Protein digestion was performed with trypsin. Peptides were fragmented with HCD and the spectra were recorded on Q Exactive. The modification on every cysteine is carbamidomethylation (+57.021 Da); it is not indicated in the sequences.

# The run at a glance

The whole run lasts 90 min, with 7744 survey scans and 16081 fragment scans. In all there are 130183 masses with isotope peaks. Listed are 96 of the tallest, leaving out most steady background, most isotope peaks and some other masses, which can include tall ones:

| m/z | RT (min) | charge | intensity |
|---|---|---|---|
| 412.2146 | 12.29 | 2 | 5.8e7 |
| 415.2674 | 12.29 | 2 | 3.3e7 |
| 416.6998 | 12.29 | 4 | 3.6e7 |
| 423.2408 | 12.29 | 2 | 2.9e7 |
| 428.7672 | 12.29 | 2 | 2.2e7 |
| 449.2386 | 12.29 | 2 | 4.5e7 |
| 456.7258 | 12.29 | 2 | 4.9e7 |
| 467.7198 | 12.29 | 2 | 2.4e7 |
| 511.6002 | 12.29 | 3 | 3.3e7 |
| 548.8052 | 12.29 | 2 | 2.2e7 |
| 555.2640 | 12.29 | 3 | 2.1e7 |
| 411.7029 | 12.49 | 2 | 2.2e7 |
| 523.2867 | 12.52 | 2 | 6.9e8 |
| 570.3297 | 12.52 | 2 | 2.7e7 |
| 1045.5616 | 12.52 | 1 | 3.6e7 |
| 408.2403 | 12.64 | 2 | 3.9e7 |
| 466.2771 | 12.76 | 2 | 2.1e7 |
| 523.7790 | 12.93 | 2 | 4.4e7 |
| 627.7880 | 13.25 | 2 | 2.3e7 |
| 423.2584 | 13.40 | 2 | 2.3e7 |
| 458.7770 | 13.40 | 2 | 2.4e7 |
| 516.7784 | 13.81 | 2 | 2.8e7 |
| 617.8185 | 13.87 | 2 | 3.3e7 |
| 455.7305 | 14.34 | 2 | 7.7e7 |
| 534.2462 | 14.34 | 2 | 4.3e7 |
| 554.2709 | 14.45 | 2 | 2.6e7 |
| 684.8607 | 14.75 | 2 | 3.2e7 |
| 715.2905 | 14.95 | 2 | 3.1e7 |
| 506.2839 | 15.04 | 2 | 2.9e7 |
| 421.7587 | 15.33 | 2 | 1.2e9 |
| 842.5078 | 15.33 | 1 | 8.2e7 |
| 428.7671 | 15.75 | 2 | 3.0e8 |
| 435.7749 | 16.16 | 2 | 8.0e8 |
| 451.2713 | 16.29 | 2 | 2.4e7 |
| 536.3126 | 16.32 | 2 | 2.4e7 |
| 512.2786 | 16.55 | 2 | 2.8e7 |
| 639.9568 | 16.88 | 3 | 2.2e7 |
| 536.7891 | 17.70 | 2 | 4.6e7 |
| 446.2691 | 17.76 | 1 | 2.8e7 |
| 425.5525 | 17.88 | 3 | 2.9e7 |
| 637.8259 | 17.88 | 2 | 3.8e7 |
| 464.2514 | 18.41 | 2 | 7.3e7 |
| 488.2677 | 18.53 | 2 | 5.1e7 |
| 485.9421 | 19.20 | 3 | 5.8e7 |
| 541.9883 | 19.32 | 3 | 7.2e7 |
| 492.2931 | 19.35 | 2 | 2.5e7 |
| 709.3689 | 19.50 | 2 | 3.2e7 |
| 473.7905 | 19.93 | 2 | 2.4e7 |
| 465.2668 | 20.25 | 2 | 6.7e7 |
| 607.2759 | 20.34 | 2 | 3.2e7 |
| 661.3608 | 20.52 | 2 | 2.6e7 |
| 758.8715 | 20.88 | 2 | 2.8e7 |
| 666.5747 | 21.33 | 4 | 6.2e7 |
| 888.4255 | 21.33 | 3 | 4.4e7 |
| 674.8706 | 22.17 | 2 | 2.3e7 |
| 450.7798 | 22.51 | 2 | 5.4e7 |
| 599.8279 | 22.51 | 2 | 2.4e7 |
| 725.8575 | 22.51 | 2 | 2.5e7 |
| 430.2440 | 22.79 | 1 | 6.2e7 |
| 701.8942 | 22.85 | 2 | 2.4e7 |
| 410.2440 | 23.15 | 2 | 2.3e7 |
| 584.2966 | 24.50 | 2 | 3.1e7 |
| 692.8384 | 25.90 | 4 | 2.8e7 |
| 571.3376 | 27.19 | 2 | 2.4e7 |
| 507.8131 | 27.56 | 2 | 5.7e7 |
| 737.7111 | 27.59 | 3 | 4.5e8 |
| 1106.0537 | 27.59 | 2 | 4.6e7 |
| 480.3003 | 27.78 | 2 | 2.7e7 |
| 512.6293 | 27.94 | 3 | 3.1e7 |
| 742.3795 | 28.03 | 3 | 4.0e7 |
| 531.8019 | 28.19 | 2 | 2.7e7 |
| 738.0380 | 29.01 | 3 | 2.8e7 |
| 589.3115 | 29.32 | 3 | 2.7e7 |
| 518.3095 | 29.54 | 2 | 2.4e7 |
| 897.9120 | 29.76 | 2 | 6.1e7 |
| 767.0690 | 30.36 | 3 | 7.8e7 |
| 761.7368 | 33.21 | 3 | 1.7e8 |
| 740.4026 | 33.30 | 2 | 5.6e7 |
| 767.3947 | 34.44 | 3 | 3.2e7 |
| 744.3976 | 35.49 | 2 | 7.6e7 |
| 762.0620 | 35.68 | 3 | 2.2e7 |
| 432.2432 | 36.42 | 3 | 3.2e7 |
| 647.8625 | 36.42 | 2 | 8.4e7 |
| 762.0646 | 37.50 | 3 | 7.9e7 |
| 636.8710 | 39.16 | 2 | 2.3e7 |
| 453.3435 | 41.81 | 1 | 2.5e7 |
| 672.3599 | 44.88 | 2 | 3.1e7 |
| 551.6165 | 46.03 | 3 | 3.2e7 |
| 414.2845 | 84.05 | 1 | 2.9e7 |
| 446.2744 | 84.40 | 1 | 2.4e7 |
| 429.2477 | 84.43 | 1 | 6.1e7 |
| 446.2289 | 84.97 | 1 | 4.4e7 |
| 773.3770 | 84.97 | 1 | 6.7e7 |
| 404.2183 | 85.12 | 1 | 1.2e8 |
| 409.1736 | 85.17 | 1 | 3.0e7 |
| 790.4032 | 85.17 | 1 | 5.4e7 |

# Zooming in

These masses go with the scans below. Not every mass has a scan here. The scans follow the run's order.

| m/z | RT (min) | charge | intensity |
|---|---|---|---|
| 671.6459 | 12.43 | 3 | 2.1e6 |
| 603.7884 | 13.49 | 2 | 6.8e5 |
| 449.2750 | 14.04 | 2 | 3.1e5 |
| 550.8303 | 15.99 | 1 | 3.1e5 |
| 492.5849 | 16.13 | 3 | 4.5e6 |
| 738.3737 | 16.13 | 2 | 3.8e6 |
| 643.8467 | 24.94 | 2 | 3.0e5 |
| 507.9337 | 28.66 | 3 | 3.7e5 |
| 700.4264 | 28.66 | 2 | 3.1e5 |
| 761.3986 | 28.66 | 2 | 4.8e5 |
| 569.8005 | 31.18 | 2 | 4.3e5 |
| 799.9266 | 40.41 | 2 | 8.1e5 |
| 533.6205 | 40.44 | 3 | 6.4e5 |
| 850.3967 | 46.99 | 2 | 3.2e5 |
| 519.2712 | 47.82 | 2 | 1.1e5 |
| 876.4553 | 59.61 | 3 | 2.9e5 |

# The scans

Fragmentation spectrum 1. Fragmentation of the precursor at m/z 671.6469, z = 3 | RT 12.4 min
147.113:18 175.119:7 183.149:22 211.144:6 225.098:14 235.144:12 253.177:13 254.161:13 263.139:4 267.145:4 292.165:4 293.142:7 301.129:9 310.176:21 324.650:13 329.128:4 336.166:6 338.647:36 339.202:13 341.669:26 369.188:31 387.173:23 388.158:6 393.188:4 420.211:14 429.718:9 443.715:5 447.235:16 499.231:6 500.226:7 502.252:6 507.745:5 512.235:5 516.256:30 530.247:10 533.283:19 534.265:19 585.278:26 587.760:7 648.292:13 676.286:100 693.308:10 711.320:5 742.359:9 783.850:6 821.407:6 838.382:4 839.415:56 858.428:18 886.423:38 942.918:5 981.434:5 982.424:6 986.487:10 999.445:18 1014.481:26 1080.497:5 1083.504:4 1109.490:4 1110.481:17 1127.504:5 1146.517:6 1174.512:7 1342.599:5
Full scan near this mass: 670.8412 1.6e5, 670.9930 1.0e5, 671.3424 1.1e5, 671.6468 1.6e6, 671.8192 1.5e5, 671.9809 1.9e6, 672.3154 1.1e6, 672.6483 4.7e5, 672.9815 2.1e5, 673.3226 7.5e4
Labelled peaks:
676.286 → b5+
839.415 → y7+
886.423 → b7+
338.647 → b5++
369.188 → b3+
516.256 → b4+
1014.481 → b8+
387.173 → b6++
183.149 → internal PL-CO
310.176 → y2+
534.265 → y4+
858.428 → a7+
999.445 → y8+
147.113 → y1+
1110.481 → y9-NH3+
447.235 → y3+
420.211 → y7++
225.098 → internal HS
254.161 → b2+
648.292 → a5+
339.202 → internal PLQ
530.247 → internal PAHSH
693.308 → internal PAHSHY
986.487 → a8+
301.129 → internal HY
742.359 → y6+
587.760 → b9++
500.226 → y8++
1174.512 → b9+
388.158 → internal SHY
982.424 → y8-NH3+
821.407 → y7-H2O+
1146.517 → a9+
336.166 → y5++
783.850 → b13++
211.144 → internal PL
499.231 → b4-NH3+
1127.504 → y9+
1342.599 → b11+
507.745 → b8++
443.715 → b7++
981.434 → y8-H2O+
329.128 → internal CPA
292.165 → y2-H2O+
393.188 → internal PAHS
1109.490 → y9-H2O+
Proposed sequence: RPDFCPLQCPAHSHYK
ID confidence: almost certain

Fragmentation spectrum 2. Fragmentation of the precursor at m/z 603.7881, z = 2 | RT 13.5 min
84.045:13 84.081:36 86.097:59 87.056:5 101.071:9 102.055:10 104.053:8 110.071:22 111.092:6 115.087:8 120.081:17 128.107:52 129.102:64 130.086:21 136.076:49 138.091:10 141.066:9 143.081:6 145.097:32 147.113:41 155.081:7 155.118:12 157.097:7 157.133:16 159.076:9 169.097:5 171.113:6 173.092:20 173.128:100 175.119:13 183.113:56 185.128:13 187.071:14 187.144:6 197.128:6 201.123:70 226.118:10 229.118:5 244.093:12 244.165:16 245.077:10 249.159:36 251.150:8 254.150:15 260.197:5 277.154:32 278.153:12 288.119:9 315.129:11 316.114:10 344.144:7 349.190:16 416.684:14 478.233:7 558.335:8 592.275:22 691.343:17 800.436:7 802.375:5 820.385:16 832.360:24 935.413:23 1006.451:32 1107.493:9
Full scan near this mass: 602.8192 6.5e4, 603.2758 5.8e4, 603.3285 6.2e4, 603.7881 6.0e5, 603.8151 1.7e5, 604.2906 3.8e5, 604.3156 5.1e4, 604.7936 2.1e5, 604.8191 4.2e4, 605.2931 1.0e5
Labelled peaks:
173.128 → a2+
201.123 → b2+
129.102 → y1-H2O+
183.113 → b2-H2O+
147.113 → y1+
84.081 → K-NH3 immonium
1006.451 → y9+
935.413 → y8+
592.275 → y5+
130.086 → y1-NH3+
691.343 → y6+
244.165 → a3+
349.190 → y3+
820.385 → y7+
254.150 → b3-H2O+
84.045 → E-H2O immonium
278.153 → y2+
315.129 → internal NEA
316.114 → internal ADE
102.055 → E immonium
288.119 → internal TAD
1107.493 → y10+
104.053 → M immonium
478.233 → y4+
344.144 → internal DEV
802.375 → y7-H2O+
87.056 → N immonium
Proposed sequence: VTADEVNEAMK
ID confidence: almost certain

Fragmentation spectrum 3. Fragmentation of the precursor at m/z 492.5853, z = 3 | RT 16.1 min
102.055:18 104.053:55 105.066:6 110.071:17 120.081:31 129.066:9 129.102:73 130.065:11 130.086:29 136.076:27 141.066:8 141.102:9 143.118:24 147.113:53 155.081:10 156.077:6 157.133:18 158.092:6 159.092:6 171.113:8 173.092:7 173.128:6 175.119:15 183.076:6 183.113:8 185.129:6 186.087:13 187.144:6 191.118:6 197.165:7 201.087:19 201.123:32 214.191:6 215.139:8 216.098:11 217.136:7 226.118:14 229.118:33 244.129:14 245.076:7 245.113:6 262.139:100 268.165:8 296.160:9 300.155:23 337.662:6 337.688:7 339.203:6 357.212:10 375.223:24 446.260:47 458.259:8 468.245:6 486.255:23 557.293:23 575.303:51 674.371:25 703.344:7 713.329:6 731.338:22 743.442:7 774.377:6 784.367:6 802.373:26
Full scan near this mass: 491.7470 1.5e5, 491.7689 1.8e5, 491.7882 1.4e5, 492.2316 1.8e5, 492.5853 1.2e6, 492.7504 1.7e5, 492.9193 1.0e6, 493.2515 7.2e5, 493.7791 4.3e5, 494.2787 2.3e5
Labelled peaks:
262.139 → y2+
129.102 → y1-H2O+
104.053 → M immonium
147.113 → y1+
575.303 → y5+
446.260 → y4+
229.118 → internal ID
201.123 → internal ID-CO
130.086 → y1-NH3+
802.373 → b8+
674.371 → y6+
375.223 → y3+
143.118 → internal AV-CO
486.255 → b4+
557.293 → y5-H2O+
300.155 → internal AVE
731.338 → b7+
201.087 → internal EA
157.133 → internal AI-CO
102.055 → E immonium
244.129 → y2-H2O+
186.087 → internal GGA
357.212 → b3+
129.066 → internal GA
171.113 → internal AV
458.259 → a4+
245.076 → internal DE
337.688 → y6++
703.344 → a7+
173.092 → internal EA-CO
784.367 → b8-H2O+
774.377 → a8+
183.076 → internal EA-H2O
214.191 → a2+
713.329 → b7-H2O+
245.113 → y2-NH3+
185.129 → internal AI
337.662 → b6++
468.245 → b4-H2O+
339.203 → b3-H2O+
Proposed sequence: KIDEMGGAVEAIDK
ID confidence: almost certain

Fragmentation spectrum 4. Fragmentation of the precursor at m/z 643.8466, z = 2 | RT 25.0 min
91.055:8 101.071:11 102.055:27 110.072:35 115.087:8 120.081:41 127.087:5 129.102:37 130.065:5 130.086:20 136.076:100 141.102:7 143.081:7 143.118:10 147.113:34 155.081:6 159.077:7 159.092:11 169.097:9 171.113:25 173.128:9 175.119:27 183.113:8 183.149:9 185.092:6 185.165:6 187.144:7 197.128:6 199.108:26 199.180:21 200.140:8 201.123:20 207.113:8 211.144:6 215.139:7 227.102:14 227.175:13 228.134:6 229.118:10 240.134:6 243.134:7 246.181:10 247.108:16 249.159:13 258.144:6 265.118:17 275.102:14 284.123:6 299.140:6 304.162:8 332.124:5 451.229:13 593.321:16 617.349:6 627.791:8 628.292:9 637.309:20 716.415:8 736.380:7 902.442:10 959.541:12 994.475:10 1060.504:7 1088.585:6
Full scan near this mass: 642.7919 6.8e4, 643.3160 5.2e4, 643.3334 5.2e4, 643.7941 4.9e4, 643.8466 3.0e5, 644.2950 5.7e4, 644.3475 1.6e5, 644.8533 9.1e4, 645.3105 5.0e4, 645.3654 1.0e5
Labelled peaks:
129.102 → y1-H2O+
147.113 → y1+
102.055 → E immonium
199.108 → b2+
171.113 → a2+
130.086 → y1-NH3+
593.321 → y11++
959.541 → y9+
246.181 → y2+
716.415 → y6+
617.349 → y5+
1088.585 → y10+
Proposed sequence: TPEGSVVEELVK
ID confidence: almost certain

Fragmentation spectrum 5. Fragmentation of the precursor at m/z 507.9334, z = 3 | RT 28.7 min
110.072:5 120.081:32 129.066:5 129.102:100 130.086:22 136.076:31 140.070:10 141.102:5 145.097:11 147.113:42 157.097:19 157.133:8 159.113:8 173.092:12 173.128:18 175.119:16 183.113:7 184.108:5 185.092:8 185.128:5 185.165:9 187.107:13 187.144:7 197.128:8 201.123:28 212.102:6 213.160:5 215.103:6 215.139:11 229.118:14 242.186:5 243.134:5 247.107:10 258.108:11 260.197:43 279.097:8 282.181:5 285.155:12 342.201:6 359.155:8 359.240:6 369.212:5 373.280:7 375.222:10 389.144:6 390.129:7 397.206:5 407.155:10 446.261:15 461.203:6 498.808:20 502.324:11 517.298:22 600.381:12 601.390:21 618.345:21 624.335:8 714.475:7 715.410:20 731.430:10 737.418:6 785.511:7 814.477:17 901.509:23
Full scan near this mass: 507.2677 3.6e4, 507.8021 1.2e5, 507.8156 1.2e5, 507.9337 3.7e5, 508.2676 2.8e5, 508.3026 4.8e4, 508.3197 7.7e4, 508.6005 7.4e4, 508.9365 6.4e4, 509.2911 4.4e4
Labelled peaks:
129.102 → a2+
260.197 → y2+
147.113 → y1+
136.076 → Y immonium
130.086 → y1-NH3+
517.298 → y5+
618.345 → y6+
157.097 → b2+
446.261 → y4+
285.155 → b3+
258.108 → internal AAD
731.430 → y7+
407.155 → internal QYD
375.222 → y3+
359.155 → internal TAAD
342.201 → internal VEL
242.186 → y2-H2O+
Proposed sequence: GVQYDVELTAADLK
ID confidence: almost certain
Looks chimeric with: QTALVELLK (2+, m/z 507.81): y3+ 373.280, y4+ 502.324, y5+ 601.390, y6+ 714.475, y7+ 785.511

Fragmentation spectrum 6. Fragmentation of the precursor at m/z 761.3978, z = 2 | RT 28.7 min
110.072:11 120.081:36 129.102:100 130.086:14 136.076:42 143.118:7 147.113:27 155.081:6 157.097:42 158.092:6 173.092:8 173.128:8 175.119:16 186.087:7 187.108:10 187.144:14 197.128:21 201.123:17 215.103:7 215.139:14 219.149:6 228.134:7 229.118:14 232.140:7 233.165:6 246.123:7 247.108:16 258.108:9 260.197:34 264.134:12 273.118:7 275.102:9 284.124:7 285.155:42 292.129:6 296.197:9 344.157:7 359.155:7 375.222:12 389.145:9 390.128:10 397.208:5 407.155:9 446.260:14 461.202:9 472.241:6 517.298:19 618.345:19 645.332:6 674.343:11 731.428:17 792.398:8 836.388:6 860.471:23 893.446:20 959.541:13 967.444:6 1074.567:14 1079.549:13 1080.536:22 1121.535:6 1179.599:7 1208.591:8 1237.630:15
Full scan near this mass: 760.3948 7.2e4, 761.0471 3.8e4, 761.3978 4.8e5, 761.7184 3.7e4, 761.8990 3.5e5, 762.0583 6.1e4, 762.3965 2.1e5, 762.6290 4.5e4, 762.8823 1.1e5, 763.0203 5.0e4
The same neutral mass as scan 5, in a different charge state and at about the same time. Shared peaks include scan 5's b3+, y1+, y2+, y3+, y4+, y5+, y6+ and y7+.
Labelled peaks:
129.102 → a2+
285.155 → b3+
136.076 → Y immonium
157.097 → b2+
260.197 → y2+
147.113 → y1+
860.471 → y8+
197.128 → internal LT-H2O
517.298 → y5+
618.345 → y6+
201.123 → internal VE-CO
731.428 → y7+
1237.630 → y11+
130.086 → y1-NH3+
229.118 → internal VE
1074.567 → y10+
187.144 → internal LT-CO
215.139 → internal LT
446.260 → y4+
959.541 → y9+
375.222 → y3+
264.134 → internal QY-CO
674.343 → y12-H2O++
187.108 → internal DV-CO
407.155 → internal QYD
258.108 → internal AAD
173.092 → internal TA
359.155 → internal TAAD
215.103 → internal DV
228.134 → internal VQ
292.129 → internal QY
155.081 → internal TA-H2O
Proposed sequence: GVQYDVELTAADLK
ID confidence: almost certain

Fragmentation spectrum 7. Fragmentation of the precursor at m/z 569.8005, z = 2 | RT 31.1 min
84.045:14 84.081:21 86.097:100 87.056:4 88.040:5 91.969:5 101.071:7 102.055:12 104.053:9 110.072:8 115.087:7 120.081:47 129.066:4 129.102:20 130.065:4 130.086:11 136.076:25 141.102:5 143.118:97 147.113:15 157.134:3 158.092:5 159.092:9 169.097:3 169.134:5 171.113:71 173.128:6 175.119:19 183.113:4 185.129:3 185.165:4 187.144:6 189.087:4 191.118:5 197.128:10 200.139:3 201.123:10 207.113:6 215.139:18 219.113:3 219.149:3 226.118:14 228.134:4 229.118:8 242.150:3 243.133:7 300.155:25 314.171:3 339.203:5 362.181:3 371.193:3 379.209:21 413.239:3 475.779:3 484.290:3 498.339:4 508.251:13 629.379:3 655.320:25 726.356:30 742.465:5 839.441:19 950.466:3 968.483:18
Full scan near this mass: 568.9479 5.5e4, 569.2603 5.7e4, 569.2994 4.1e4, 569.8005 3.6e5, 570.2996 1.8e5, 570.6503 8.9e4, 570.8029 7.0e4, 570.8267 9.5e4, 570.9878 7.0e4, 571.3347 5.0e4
Labelled peaks:
86.097 → L/I immonium
143.118 → a2+
171.113 → b2+
120.081 → F immonium
726.356 → y6+
655.320 → y5+
300.155 → b3+
379.209 → y3+
175.119 → y1+
839.441 → y7+
968.483 → y8+
215.139 → internal EL-CO
84.045 → E-H2O immonium
508.251 → y4+
102.055 → E immonium
201.123 → internal VE-CO
229.118 → internal VE
243.133 → internal EL
158.092 → y1-NH3+
191.118 → internal AF-CO
157.134 → internal LA-CO
413.239 → b4+
219.113 → internal AF
185.129 → internal LA
314.171 → internal ELA
362.181 → y3-NH3+
950.466 → y8-H2O+
Proposed sequence: AVELAFEGFR
ID confidence: almost certain

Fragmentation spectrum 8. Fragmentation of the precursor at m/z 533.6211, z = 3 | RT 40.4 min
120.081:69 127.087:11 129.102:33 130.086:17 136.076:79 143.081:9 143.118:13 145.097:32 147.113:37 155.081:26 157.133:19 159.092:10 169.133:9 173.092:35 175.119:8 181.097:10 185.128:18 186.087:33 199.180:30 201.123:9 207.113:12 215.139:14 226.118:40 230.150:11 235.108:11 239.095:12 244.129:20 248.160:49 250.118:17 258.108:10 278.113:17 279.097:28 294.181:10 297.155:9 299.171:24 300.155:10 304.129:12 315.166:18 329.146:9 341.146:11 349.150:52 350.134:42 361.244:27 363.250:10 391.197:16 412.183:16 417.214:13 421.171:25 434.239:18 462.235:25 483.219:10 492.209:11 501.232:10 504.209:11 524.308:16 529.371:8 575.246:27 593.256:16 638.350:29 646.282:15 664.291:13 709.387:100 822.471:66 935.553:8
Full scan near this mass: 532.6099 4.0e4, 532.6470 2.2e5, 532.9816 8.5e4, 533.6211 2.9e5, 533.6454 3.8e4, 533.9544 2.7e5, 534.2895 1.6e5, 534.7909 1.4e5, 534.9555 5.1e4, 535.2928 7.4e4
Labelled peaks:
709.387 → y6+
136.076 → Y immonium
822.471 → y7+
349.150 → internal ANY
248.160 → y2+
350.134 → internal AYD
226.118 → b3-H2O+
147.113 → y1+
173.092 → b2+
186.087 → internal AN
129.102 → y1-H2O+
145.097 → a2+
638.350 → y5+
279.097 → internal YD
575.246 → b6-H2O+
361.244 → y3+
155.081 → b2-H2O+
462.235 → internal IANY
421.171 → internal AAYD
299.171 → internal IAN
244.129 → b3+
157.133 → internal AI-CO
315.166 → b4+
185.128 → internal AI
130.086 → y1-NH3+
250.118 → internal NY-CO
278.113 → internal NY
524.308 → y4+
593.256 → b6+
391.197 → internal NYL
646.282 → b7-H2O+
215.139 → internal LT
664.291 → b7+
207.113 → internal AY-CO
230.150 → y2-H2O+
235.108 → internal AY
300.155 → internal DAI
297.155 → b4-H2O+
143.081 → internal AA
935.553 → y8+
Proposed sequence: ATAAYDAIIANYLTK
ID confidence: almost certain

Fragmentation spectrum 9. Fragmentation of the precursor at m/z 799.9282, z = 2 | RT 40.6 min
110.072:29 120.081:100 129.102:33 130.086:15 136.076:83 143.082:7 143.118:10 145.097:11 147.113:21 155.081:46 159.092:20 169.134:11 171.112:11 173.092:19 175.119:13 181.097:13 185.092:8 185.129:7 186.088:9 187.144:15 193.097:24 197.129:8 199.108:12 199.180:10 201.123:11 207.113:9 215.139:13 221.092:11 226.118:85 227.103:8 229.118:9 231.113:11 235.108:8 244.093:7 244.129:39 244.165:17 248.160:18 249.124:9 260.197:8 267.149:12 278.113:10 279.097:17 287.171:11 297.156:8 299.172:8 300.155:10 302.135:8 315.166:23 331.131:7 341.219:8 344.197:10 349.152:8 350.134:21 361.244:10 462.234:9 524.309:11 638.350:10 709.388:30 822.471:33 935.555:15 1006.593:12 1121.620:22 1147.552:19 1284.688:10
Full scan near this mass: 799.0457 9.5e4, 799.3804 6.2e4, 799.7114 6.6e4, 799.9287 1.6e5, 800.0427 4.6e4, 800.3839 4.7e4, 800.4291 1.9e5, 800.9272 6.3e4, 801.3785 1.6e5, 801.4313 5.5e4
Same neutral mass as scan 8, at another charge and at about the same time. Recurring here: scan 8's y1+, y2+, y3+, y4+, y5+, y6+, y7+ and y8+.
Labelled peaks:
226.118 → b3-H2O+
136.076 → Y immonium
155.081 → b2-H2O+
244.129 → b3+
129.102 → y1-H2O+
822.471 → y7+
709.388 → y6+
315.166 → b4+
1121.620 → y10+
147.113 → y1+
350.134 → internal AYD
173.092 → b2+
248.160 → y2+
279.097 → internal YD
187.144 → internal LT-CO
130.086 → y1-NH3+
935.555 → y8+
215.139 → internal LT
1006.593 → y9+
145.097 → a2+
524.309 → y4+
287.171 → a4+
1284.688 → y11+
638.350 → y5+
361.244 → y3+
300.155 → internal DAI
278.113 → internal NY
462.234 → internal IANY
207.113 → internal AY-CO
186.088 → internal AN
297.156 → b4-H2O+
299.172 → internal IAN
235.108 → internal AY
349.152 → internal ANY
197.129 → internal LT-H2O
143.082 → internal AA
185.129 → internal AI
Proposed sequence: ATAAYDAIIANYLTK
ID confidence: almost certain

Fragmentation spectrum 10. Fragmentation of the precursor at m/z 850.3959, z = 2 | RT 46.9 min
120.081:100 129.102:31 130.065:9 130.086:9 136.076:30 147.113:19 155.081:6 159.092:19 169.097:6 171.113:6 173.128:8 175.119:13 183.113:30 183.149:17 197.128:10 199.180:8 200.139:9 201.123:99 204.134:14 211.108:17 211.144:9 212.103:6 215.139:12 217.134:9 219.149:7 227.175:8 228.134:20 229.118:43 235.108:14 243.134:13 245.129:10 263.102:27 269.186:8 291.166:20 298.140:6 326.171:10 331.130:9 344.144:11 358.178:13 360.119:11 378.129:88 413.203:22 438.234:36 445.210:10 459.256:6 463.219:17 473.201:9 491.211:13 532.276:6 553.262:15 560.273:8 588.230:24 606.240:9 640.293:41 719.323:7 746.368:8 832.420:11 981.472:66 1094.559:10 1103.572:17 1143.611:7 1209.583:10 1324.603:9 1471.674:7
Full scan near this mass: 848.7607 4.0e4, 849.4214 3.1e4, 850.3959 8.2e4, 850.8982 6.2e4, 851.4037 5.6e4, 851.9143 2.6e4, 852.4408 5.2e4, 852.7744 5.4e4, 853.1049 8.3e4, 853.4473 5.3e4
Labelled peaks:
120.081 → F immonium
201.123 → a2+
378.129 → internal FDD
981.472 → y9+
229.118 → b2+
640.293 → y6+
438.234 → y4+
129.102 → y1-H2O+
263.102 → internal FD
588.230 → b5-H2O+
413.203 → internal PISD
291.166 → y3+
147.113 → y1+
183.149 → internal PI-CO
463.219 → a4+
211.108 → b2-H2O+
553.262 → y5+
204.134 → y2+
235.108 → internal FS
358.178 → b3-H2O+
491.211 → b4+
344.144 → internal DDI
832.420 → y8-H2O+
1094.559 → y10+
1209.583 → y11+
1324.603 → y12+
211.144 → internal PI
473.201 → b4-H2O+
606.240 → b5+
130.086 → y1-NH3+
560.273 → internal PISDF
719.323 → b6+
1471.674 → y13+
Proposed sequence: EVFDDIMPISDFSGK
ID confidence: almost certain

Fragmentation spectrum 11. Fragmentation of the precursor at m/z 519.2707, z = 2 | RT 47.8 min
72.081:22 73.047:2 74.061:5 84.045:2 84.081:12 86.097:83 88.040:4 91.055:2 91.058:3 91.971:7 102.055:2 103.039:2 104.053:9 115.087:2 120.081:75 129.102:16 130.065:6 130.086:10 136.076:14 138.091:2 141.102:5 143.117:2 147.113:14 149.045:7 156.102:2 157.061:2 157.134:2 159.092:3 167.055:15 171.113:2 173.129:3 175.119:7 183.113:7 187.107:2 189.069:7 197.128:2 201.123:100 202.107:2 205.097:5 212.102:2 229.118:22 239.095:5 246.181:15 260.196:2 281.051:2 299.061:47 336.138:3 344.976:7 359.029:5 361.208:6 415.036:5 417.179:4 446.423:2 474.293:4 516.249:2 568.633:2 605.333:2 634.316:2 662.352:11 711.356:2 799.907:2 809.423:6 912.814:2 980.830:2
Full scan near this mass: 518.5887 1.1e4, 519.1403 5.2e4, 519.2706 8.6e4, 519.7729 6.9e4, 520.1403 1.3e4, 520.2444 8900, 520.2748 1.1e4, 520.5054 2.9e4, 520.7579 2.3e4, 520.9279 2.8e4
Labelled peaks: nothing assigned
Proposed sequence: no peptide assigned

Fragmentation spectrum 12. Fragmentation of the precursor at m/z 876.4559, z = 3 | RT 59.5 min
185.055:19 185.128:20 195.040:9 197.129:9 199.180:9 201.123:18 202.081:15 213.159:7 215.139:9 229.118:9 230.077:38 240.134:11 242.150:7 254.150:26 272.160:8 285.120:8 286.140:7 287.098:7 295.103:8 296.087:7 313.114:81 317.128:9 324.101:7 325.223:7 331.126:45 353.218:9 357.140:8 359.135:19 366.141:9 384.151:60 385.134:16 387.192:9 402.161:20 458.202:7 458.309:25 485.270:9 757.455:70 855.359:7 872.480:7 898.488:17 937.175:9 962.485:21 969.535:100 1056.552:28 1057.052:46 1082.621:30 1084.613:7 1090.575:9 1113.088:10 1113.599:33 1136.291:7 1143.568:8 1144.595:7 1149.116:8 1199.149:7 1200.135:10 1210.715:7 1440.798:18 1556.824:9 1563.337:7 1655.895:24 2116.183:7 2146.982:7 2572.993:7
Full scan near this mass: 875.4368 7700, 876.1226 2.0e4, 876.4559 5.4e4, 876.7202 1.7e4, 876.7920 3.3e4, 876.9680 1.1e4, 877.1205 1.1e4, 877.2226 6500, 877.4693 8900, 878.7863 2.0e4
Labelled peaks:
969.535 → y9+
313.114 → b3-H2O+
757.455 → y7+
384.151 → b4-H2O+
1057.052 → y19++ iso1
331.126 → b3+
230.077 → b2+
1113.599 → y20++ iso1
1082.621 → y10+
1056.552 → y19++
458.309 → y4+
402.161 → b4+
185.128 → internal AL
359.135 → internal GDW
1440.798 → y13+
385.134 → b4-NH3+
202.081 → a2+
1113.088 → y20++
485.270 → y9++
286.140 → internal LGD
855.359 → b8-H2O+
458.202 → internal GDWV
242.150 → internal ALG
872.480 → y8+
1210.715 → y11+
Proposed sequence: DNTALGDWVVDTEKLPDGIEGLLR via the M+1 peak
ID confidence: highly likely

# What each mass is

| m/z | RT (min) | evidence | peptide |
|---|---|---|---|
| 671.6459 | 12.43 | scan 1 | RPDFCPLQCPAHSHYK |
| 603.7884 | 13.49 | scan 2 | VTADEVNEAMK |
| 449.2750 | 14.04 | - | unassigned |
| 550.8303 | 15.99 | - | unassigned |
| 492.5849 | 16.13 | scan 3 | KIDEMGGAVEAIDK |
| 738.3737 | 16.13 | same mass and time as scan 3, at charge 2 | KIDEMGGAVEAIDK |
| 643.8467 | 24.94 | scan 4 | TPEGSVVEELVK |
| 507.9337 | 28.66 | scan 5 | GVQYDVELTAADLK |
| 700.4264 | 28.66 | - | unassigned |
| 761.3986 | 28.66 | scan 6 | GVQYDVELTAADLK |
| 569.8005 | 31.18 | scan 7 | AVELAFEGFR |
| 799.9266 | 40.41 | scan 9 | ATAAYDAIIANYLTK |
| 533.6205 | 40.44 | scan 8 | ATAAYDAIIANYLTK |
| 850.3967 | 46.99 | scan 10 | EVFDDIMPISDFSGK |
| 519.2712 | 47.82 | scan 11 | unassigned |
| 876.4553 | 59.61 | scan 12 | DNTALGDWVVDTEKLPDGIEGLLR via the M+1 peak |